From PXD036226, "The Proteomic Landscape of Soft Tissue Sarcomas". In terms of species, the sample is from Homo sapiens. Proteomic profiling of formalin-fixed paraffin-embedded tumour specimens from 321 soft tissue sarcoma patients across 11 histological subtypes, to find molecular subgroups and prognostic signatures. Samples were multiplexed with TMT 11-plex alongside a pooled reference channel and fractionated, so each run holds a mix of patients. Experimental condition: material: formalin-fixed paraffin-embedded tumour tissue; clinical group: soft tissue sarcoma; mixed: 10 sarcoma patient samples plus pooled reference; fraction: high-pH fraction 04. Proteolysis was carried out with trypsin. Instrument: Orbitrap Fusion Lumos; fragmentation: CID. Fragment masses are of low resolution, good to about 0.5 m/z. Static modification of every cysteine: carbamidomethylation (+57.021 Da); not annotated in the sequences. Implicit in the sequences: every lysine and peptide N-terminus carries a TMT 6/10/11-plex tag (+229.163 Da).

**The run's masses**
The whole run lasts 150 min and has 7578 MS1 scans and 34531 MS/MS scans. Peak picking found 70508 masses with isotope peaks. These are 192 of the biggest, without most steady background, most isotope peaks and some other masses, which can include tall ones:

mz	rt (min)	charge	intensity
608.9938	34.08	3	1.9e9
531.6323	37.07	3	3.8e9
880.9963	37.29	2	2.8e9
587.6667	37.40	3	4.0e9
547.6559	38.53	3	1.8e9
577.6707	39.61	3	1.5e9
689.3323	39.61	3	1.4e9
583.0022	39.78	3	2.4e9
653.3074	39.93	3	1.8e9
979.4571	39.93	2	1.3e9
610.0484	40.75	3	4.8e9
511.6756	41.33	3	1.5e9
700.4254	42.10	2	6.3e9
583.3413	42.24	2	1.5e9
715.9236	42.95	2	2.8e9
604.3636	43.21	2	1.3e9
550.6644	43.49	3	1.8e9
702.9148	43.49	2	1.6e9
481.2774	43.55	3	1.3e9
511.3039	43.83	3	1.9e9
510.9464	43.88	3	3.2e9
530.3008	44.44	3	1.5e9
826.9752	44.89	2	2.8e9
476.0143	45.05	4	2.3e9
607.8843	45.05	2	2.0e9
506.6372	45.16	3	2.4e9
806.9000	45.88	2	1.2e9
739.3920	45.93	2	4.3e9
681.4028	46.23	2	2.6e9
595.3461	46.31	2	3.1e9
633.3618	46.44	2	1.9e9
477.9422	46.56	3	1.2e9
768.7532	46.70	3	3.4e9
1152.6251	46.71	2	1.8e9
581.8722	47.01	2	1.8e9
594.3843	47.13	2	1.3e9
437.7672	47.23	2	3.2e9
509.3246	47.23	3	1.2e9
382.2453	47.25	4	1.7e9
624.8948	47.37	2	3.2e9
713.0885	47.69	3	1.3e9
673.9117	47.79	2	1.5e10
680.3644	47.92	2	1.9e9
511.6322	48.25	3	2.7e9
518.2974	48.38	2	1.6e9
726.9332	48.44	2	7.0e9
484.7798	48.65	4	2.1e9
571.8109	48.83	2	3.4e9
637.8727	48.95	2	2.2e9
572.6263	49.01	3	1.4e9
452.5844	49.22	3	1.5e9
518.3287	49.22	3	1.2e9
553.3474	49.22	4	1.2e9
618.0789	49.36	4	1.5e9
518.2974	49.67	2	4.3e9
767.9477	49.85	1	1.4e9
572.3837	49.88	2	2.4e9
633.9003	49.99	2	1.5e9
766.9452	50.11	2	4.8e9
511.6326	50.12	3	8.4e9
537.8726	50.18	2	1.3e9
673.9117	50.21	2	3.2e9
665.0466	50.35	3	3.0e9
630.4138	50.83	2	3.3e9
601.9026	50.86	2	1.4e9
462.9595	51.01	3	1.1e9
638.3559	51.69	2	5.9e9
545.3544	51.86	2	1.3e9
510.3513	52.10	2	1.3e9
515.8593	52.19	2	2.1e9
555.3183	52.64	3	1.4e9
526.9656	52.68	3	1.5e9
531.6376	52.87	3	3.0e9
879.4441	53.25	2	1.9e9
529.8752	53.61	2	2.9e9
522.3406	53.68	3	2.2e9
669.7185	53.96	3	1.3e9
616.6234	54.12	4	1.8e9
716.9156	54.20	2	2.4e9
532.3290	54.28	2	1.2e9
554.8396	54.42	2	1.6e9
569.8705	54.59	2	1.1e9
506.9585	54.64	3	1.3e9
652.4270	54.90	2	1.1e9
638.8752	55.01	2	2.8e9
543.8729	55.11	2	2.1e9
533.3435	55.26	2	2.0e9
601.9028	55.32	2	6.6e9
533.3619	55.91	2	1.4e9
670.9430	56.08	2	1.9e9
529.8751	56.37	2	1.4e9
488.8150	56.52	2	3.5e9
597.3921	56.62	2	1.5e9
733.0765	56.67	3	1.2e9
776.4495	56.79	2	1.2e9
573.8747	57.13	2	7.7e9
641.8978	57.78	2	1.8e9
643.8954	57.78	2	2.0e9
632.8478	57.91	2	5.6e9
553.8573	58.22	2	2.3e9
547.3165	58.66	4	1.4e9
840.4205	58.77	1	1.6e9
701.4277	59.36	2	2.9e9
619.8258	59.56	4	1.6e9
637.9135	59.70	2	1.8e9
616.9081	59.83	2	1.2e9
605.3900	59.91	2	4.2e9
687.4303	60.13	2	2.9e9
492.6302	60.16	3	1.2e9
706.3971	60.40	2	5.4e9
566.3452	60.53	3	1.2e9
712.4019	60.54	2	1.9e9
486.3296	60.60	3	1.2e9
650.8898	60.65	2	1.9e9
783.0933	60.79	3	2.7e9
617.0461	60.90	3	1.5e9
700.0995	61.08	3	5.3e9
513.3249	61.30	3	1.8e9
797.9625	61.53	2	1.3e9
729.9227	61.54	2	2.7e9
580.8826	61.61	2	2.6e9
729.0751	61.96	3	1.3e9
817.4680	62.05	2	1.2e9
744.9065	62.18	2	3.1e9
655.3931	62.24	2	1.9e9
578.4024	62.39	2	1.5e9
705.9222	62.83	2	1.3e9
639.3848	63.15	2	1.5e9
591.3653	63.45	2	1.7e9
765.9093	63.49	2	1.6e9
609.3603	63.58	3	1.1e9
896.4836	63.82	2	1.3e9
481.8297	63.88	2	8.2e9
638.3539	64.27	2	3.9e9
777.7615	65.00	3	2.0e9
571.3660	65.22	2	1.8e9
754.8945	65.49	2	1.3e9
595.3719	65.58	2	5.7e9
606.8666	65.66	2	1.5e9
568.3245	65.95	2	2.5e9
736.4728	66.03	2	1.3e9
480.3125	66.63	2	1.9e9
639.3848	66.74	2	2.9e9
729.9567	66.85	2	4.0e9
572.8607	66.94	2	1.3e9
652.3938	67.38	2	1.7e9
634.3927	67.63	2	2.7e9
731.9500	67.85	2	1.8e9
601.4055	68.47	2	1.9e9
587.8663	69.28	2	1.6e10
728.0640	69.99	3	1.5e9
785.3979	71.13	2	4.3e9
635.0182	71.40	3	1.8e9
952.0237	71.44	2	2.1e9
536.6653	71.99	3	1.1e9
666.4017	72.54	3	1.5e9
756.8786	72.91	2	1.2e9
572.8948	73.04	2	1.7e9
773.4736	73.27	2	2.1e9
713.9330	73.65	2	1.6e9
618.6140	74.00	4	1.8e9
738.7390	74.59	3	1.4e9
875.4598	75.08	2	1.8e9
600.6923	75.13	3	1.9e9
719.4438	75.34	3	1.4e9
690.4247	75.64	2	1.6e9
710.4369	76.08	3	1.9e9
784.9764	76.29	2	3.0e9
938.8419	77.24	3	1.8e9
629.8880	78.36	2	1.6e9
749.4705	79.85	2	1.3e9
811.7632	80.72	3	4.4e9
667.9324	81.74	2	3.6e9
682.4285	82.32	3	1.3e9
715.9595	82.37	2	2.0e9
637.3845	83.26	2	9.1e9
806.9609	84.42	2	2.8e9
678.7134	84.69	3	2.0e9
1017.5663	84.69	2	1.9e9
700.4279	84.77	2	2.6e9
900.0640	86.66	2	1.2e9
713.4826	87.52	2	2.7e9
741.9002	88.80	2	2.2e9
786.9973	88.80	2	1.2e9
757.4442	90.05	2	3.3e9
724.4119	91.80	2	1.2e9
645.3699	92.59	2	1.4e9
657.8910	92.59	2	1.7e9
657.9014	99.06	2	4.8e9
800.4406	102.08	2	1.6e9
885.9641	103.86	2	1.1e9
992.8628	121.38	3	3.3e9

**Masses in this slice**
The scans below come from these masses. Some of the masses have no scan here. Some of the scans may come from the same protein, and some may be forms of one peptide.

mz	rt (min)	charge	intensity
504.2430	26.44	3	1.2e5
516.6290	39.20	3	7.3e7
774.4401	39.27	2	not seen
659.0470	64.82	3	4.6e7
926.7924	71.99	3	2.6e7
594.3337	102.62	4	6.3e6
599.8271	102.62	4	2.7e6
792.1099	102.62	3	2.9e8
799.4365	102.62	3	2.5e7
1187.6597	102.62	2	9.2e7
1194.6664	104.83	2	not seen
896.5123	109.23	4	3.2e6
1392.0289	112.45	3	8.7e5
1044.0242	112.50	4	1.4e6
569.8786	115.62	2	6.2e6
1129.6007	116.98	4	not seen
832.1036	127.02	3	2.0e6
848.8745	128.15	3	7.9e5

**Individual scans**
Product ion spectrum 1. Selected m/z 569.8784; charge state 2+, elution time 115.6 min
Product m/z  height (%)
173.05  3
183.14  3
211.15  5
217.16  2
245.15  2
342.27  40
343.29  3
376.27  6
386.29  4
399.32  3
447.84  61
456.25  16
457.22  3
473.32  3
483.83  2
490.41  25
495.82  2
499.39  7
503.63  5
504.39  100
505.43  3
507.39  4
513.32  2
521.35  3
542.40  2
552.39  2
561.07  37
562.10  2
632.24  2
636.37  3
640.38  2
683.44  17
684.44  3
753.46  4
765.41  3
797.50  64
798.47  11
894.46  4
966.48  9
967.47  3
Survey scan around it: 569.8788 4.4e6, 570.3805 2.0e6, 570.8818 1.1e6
Assignments:
245.15 y2
342.27 y3
456.25 y4
640.38 y6
753.46 y7
386.29 b2
499.39 b3
683.44 b5
797.50 b6
894.46 b7
561.07 precursor-H2O++
457.22 y4 iso1
684.44 b5 iso1
798.47 b6 iso1
Match: GVLALNPLL
Confidence in the match: 99%
Other contenders: nothing close
From: Fucose mutarotase (FUOM, A2VDF0)

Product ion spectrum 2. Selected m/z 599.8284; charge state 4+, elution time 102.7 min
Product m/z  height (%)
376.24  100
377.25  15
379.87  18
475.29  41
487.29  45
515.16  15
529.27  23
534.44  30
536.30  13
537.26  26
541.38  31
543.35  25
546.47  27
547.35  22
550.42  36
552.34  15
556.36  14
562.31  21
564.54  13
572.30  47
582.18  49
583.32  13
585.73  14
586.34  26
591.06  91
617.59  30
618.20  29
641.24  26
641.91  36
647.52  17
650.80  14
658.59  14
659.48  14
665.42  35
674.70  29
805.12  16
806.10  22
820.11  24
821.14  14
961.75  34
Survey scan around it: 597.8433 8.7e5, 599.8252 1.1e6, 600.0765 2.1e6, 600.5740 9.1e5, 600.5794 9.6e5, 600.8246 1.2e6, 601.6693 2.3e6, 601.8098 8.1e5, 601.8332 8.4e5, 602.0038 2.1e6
Assignments:
376.24 y1
475.29 y2
546.47 y3
379.87 y5++
541.38 y7++
647.52 y9++
805.12 y12++
529.27 b3
586.34 b4
552.34 b9++
658.59 b11++
820.11 b13++
961.75 b16++
543.35 b9-H2O++
377.25 y1 iso1
Match: ISVGSDSDLVIWDPDAVK with a sodium ion in place of a proton (+21.982 Da); the site is not settled
Confidence in the match: 90%
Other contenders: nothing close
From: Dihydropyrimidinase-related protein 3 (DPYSL3, Q14195)

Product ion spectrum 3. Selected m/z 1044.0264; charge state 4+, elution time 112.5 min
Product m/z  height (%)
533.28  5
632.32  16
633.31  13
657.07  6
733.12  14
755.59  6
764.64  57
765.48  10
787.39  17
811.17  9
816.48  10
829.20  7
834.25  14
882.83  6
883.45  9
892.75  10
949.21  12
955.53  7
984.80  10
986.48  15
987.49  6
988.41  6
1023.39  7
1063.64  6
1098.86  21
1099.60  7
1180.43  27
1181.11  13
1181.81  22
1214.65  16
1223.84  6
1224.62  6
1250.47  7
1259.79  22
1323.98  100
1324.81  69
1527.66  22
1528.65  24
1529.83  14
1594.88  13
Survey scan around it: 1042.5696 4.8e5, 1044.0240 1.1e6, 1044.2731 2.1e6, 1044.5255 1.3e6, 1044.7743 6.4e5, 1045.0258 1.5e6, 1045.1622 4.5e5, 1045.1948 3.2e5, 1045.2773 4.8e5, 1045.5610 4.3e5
Assignments:
533.28 y4
632.32 y5
986.48 y8
1527.66 y13
764.64 y13++
829.20 y14++
816.48 b3
811.17 b10++
892.75 b11++
949.21 b12++
984.80 b13++
1098.86 b15++
1180.43 b16++
1223.84 b17++
1323.98 b19++
1214.65 b17-H2O++
987.49 y8 iso1
1528.65 y13 iso1
Match: NKDGYVQVEEYIADLYSAEPGEEEPAWVQTER
Confidence in the match: 90%
Other contenders: nothing close
From: Reticulocalbin-3 (RCN3, Q96D15)

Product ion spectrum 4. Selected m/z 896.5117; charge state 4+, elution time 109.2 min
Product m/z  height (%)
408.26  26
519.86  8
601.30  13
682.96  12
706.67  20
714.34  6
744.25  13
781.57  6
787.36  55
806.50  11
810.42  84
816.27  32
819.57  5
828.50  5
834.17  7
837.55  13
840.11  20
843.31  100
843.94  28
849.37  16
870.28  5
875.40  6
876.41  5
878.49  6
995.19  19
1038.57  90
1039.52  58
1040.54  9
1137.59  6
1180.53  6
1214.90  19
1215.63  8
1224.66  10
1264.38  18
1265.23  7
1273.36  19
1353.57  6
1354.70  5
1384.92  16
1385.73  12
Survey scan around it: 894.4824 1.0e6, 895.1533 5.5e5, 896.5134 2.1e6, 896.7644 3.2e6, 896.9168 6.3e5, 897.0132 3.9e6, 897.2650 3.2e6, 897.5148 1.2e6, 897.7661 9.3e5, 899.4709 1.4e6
Assignments:
601.30 y5
714.34 y6
828.50 y7
1038.57 y9
519.86 y9++
1137.59 y10
1224.66 y11
1353.57 y12
1384.92 y24++
408.26 b3++
682.96 b13+++
706.67 b14+++
744.25 b15+++
1180.53 b16++
816.27 b17+++
1273.36 b18++
849.37 b18+++
995.19 b22+++
1214.90 b17-H2O++
1264.38 b18-H2O++
787.36 b16+++ or a3
810.42 y7-H2O or b17-H2O+++
1039.52 y9 iso1
1354.70 y12 iso1
Match: KLN(+0.98)NLTFLYLDHNALESVPLNLPESLR
Confidence in the match: 50%
Other contenders: KLNNLTFLYLDHN(+0.98)ALESVPLNLPESLR 25%; KLNN(+0.98)LTFLYLDHNALESVPLNLPESLR 10%; something else 15%
The site of the modification is ambiguous.
From: Mimecan (OGN, P20774)

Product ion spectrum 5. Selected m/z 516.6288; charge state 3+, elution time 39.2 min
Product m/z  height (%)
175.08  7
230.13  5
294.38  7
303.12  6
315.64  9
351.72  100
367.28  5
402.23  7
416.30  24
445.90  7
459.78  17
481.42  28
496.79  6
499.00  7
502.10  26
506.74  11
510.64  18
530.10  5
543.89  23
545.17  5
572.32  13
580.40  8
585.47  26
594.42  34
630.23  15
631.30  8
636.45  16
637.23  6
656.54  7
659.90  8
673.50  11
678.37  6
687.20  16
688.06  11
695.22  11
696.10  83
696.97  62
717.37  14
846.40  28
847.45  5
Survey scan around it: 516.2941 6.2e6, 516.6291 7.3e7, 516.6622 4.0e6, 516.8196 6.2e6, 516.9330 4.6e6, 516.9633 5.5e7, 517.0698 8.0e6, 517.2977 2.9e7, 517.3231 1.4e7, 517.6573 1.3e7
Assignments:
175.08 y1
630.23 y5
315.64 y5++
717.37 y6
846.40 y7
481.42 y8++
294.38 b1++
351.72 b2++
416.30 b3++
459.78 b4++
543.89 b6++
594.42 b7++
687.20 b8++
585.47 b7-H2O++
678.37 b8-H2O++
510.64 precursor-H2O+++
631.30 y5 iso1
847.45 y7 iso1
Match: KDESPATWR
Confidence in the match: 99%
Other contenders: nothing close
From: Protein phosphatase 1 regulatory subunit 12A (PPP1R12A, O14974)

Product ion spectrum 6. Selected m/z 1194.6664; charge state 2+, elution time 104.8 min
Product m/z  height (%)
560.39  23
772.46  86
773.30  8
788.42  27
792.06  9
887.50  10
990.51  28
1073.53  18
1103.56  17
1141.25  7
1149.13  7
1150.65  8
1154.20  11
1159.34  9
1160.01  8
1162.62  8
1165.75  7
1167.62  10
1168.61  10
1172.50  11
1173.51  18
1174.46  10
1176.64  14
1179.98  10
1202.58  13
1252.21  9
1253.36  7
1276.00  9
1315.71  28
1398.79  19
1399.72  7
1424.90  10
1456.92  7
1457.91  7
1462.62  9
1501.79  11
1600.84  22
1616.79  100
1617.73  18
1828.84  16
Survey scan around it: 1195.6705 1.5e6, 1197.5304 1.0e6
Assignments: none
Match: unidentified

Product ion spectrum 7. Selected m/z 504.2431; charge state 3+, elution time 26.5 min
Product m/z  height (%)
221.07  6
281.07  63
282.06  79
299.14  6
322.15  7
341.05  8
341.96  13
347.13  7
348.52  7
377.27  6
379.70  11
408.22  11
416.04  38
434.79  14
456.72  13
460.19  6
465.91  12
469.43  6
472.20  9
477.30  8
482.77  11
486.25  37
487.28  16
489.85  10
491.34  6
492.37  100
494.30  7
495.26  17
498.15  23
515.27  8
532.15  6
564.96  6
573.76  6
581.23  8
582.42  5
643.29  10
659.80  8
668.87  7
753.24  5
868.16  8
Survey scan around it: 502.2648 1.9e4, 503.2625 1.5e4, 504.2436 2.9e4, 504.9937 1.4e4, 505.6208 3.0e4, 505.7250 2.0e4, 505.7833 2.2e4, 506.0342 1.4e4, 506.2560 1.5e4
Assignments:
347.13 y3
494.30 y4
581.23 y5
348.52 y6++
753.24 y7
377.27 y7++
868.16 y8
434.79 y8++
515.27 b3
643.29 b4
379.70 b5++
408.22 b6++
465.91 b7++
668.87 b11++
477.30 y4-NH3
489.85 y9-H2O++
456.72 b7-H2O++
573.76 b9-H2O++
659.80 b11-H2O++
Match: VADQDGDSM(+15.99)ATR
Confidence in the match: 99%
Other contenders: nothing close
From: Reticulocalbin-3 (RCN3, Q96D15)

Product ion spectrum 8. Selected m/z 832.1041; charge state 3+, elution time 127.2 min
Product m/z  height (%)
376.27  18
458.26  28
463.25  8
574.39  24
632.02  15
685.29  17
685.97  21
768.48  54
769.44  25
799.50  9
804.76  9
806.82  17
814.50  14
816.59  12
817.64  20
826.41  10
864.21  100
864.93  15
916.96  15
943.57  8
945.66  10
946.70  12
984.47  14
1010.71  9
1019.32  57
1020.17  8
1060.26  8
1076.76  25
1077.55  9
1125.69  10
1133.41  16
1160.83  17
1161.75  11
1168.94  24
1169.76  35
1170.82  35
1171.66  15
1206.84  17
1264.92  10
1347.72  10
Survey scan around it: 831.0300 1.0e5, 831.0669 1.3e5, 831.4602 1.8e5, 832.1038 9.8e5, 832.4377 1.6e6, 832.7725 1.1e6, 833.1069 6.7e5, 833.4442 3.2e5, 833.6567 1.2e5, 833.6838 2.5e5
Assignments:
376.27 y1
463.25 y2
768.48 y5
574.39 y8++
632.02 y9++
945.66 y15++
1019.32 y16++
1076.76 y17++
458.26 b2
1347.72 b10
864.21 b13++
1060.26 b17++
826.41 precursor-H2O+++
769.44 y5 iso1
Match: LDFTGNLIEDIEDGTFSK plus a sodium ion in place of a proton (+21.982 Da), site not determined
Confidence in the match: 40%
Other contenders: something else 60%
From: Mimecan (OGN, P20774), if the peptide is right

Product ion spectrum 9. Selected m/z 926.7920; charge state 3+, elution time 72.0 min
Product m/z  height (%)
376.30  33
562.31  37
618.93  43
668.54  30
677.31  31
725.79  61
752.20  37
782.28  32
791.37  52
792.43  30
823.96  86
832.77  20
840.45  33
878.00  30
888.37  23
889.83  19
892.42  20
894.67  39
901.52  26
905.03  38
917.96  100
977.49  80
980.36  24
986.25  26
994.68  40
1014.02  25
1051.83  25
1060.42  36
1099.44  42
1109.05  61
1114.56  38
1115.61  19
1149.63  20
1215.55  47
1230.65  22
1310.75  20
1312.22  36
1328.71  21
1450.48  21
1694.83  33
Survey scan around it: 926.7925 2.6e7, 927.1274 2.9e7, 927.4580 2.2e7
Assignments:
376.30 y1
562.31 y3
677.31 y4
791.37 y5
977.49 y6
1114.56 y7
1215.55 y8
1328.71 y9
840.45 y12++
1014.02 y15++
752.20 b4
986.25 b6
1099.44 b7
618.93 b8++
668.54 b9++
1450.48 b10
725.79 b10++
782.28 b11++
832.77 b12++
901.52 b13++
994.68 b14++
1051.83 b15++
1109.05 b16++
823.96 b12-H2O++
892.42 b13-H2O++
888.37 y13-NH3++ or y13-H2O++
792.43 y5 iso1
1115.61 y7 iso1
Match: SCCDYALHVDITHWNDSVK
Confidence in the match: 99%
Other contenders: nothing close
From: Dihydropyrimidinase-related protein 3 (DPYSL3, Q14195)

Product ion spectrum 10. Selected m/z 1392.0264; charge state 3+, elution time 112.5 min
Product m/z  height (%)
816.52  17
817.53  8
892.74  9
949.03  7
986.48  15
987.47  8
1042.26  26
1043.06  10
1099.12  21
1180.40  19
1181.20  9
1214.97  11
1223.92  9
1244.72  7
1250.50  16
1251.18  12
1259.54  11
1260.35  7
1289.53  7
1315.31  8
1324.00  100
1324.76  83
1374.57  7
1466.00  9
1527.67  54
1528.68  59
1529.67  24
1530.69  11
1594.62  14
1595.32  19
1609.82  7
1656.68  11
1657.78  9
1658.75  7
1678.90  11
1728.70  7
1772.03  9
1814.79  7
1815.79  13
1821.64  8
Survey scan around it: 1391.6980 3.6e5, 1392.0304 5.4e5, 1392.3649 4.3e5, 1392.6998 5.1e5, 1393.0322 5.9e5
Assignments:
986.48 y8
1244.72 y10
1527.67 y13
1656.68 y14
1814.79 y16
816.52 b3
1099.12 b15++
1180.40 b16++
1223.92 b17++
1259.54 b18++
1324.00 b19++
1466.00 b22++
1594.62 b24++
1678.90 b26++
1772.03 b27++
1821.64 b28++
1315.31 b19-H2O++
817.53 b3 iso1
987.47 y8 iso1
1528.68 y13 iso1
1657.78 y14 iso1
Match: NKDGYVQ(+0.98)VEEYIADLYSAEPGEEEPAWVQTER
Confidence in the match: 35%
Other contenders: N(+0.98)KDGYVQVEEYIADLYSAEPGEEEPAWVQTER 25%; NKDGYVQVEEYIADLYSAEPGEEEPAWVQTER as its M+1 isotope 5%; something else 35%
From: Reticulocalbin-3 (RCN3, Q96D15), if the peptide is right

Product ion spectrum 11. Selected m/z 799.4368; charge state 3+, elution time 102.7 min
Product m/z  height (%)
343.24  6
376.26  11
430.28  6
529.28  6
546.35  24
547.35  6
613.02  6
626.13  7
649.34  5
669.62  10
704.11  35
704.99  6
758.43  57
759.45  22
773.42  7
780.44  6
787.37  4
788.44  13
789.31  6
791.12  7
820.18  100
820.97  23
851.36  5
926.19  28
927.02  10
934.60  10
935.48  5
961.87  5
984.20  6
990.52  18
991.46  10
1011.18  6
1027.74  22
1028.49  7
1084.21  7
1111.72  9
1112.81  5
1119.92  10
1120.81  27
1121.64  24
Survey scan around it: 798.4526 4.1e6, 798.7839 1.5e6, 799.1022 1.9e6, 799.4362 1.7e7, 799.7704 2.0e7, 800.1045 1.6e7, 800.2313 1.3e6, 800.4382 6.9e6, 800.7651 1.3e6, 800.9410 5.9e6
Assignments: none
Match: no reliable match

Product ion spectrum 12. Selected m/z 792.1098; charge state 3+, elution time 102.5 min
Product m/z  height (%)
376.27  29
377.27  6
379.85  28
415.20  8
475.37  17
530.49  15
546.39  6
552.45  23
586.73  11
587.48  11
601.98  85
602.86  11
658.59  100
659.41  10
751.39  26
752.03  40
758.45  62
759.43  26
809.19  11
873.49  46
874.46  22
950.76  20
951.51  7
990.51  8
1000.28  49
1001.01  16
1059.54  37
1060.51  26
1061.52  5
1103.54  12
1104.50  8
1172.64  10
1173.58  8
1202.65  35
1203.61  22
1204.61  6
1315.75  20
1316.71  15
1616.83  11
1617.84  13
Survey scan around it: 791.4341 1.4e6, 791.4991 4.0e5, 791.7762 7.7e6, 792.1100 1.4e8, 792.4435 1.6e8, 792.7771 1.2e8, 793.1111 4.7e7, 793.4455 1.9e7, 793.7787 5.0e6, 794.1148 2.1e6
Compared with scan 2, this peptide measures about 21.98 Da lighter. The peaks in common include scan 2's b9++, b11++, y1, y2, y3 and y5++. Shifted by that mass, divided by the ion's charge: that scan's b13++ to 809.19, b16++ to 950.76, y7++ to 530.49.
Assignments:
376.27 y1
475.37 y2
546.39 y3
758.45 y5
379.85 y5++
873.49 y6
1059.54 y7
530.49 y7++
1172.64 y8
586.73 y8++
990.51 b8
1103.54 b9
552.45 b9++
1202.65 b10
601.98 b10++
1315.75 b11
658.59 b11++
751.39 b12++
1616.83 b13
809.19 b13++
950.76 b16++
1000.28 b17++
377.27 y1 iso1
759.43 y5 iso1
874.46 y6 iso1
1060.51 y7 iso1
1104.50 b9 iso1
1173.58 y8 iso1
1203.61 b10 iso1
1316.71 b11 iso1
1617.84 b13 iso1
Match: ISVGSDSDLVIWDPDAVK
Confidence in the match: 99%
Other contenders: nothing close
From: Dihydropyrimidinase-related protein 3 (DPYSL3, Q14195)

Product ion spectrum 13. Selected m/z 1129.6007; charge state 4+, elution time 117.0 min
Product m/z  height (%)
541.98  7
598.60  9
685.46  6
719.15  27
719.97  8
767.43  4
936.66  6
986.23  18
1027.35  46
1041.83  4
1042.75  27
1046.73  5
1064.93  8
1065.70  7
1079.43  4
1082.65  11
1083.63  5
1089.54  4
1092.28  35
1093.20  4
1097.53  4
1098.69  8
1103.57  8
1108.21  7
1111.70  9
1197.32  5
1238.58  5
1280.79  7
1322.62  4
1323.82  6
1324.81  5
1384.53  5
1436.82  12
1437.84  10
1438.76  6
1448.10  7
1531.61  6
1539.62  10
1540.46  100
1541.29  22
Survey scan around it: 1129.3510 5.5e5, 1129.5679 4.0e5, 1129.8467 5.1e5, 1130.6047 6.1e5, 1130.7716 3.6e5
Assignments:
1098.69 y16++
1539.62 y25++
1323.82 b10
1436.82 b11
719.15 b11++
1103.57 b19++
598.60 y7++ or b9++
1082.65 y6 or b8
1324.81 b10 iso1
1437.84 b11 iso1
Match: IIPTLEEGLQLPSPTATSQLPLESDAVECLN(+0.98)YQHYK as its M+1 isotope
Confidence in the match: 40%
Other contenders: IIPTLEEGLQLPSPTATSQLPLESDAVECLNYQ(+0.98)HYK as its M+1 isotope 15%; something else 45%
From: Heterogeneous nuclear ribonucleoprotein K (HNRNPK, P61978), if the peptide is right

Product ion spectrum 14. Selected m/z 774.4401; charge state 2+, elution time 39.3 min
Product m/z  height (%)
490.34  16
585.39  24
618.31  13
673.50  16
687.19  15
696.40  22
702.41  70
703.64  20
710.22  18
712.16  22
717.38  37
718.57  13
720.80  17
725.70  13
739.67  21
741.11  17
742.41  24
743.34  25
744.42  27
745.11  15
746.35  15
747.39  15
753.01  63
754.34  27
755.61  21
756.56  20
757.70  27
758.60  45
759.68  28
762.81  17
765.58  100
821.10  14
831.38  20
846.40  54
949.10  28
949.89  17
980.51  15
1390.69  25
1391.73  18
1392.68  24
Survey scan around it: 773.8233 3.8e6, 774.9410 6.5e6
Assignments:
717.38 y6
846.40 y7
702.41 b2
831.38 b3
765.58 precursor-H2O++
718.57 y6 iso1
Match: KDESPATWR
Confidence in the match: 90%
Other contenders: nothing close
From: Protein phosphatase 1 regulatory subunit 12A (PPP1R12A, O14974)

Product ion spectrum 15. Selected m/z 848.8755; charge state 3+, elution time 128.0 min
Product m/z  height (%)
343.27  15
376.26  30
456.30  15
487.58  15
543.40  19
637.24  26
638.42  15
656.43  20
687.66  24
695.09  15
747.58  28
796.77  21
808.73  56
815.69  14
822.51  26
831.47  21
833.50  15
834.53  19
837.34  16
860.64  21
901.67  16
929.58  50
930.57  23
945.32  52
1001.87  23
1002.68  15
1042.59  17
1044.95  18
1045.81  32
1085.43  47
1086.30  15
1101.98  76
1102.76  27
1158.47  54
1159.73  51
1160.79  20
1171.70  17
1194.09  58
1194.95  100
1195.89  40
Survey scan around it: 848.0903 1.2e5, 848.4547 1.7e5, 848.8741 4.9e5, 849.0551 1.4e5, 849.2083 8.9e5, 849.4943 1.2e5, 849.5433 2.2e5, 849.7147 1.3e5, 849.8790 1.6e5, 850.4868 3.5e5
Assignments: none
Match: not identified

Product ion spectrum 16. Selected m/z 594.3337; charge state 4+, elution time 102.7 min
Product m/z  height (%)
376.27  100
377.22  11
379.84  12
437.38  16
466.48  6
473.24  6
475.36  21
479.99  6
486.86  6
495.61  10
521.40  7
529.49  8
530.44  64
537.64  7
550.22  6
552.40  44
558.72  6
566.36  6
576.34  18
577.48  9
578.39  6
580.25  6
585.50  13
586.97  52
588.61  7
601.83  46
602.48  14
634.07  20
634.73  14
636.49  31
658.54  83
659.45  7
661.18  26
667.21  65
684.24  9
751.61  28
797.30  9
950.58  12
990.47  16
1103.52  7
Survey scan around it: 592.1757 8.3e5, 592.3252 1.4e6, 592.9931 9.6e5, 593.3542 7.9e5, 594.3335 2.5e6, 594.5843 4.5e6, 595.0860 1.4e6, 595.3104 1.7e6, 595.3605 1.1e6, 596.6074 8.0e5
The same neutral mass as scan 12, at another charge and at about the same time. Recurring here: scan 12's b11++, b12++, b16++, y1, y2, y5++, y7++ and y8++.
Assignments:
376.27 y1
475.36 y2
661.18 y4
379.84 y5++
437.38 y6++
530.44 y7++
586.97 y8++
636.49 y9++
990.47 b8
1103.52 b9
552.40 b9++
601.83 b10++
658.54 b11++
751.61 b12++
950.58 b16++
377.22 y1 iso1
Match: ISVGSDSDLVIWDPDAVK
Confidence in the match: 99%
Other contenders: nothing close
From: Dihydropyrimidinase-related protein 3 (DPYSL3, Q14195)

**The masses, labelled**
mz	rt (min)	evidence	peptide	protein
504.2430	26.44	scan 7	VADQDGDSM(+15.99)ATR	RCN3
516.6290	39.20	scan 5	KDESPATWR	PPP1R12A
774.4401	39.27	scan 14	KDESPATWR	PPP1R12A
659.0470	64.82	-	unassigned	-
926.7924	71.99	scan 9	SCCDYALHVDITHWNDSVK	DPYSL3
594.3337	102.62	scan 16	ISVGSDSDLVIWDPDAVK	DPYSL3
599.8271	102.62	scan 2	ISVGSDSDLVIWDPDAVK plus a sodium ion in place of a proton (+21.982 Da), site not determined	DPYSL3
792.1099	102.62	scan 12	ISVGSDSDLVIWDPDAVK	DPYSL3
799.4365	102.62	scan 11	unassigned	-
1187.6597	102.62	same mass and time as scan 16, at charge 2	ISVGSDSDLVIWDPDAVK	DPYSL3
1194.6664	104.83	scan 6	unassigned	-
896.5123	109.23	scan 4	KLN(+0.98)NLTFLYLDHNALESVPLNLPESLR (site uncertain)	OGN
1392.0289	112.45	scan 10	NKDGYVQ(+0.98)VEEYIADLYSAEPGEEEPAWVQTER (only a guess)	RCN3, if the peptide is right
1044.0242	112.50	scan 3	NKDGYVQVEEYIADLYSAEPGEEEPAWVQTER	RCN3
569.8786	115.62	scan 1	GVLALNPLL	FUOM
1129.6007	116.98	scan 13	IIPTLEEGLQLPSPTATSQLPLESDAVECLN(+0.98)YQHYK as its M+1 isotope (only a guess)	HNRNPK, if the peptide is right
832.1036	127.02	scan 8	LDFTGNLIEDIEDGTFSK plus a sodium ion in place of a proton (+21.982 Da), site not determined (only a guess)	OGN, if the peptide is right
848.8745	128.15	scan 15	unassigned	-

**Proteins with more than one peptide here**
- Scans 2, 9, 12 and 16: 2 peptides of Dihydropyrimidinase-related protein 3 (DPYSL3, Q14195). These scans cover residues 131-149 and 401-418 of its 570 residues.
- Scans 3 and 7: 2 peptides of Reticulocalbin-3 (RCN3, Q96D15). These scans cover residues 174-185 and 215-246 of its 328 residues. Scan 10 may belong here too.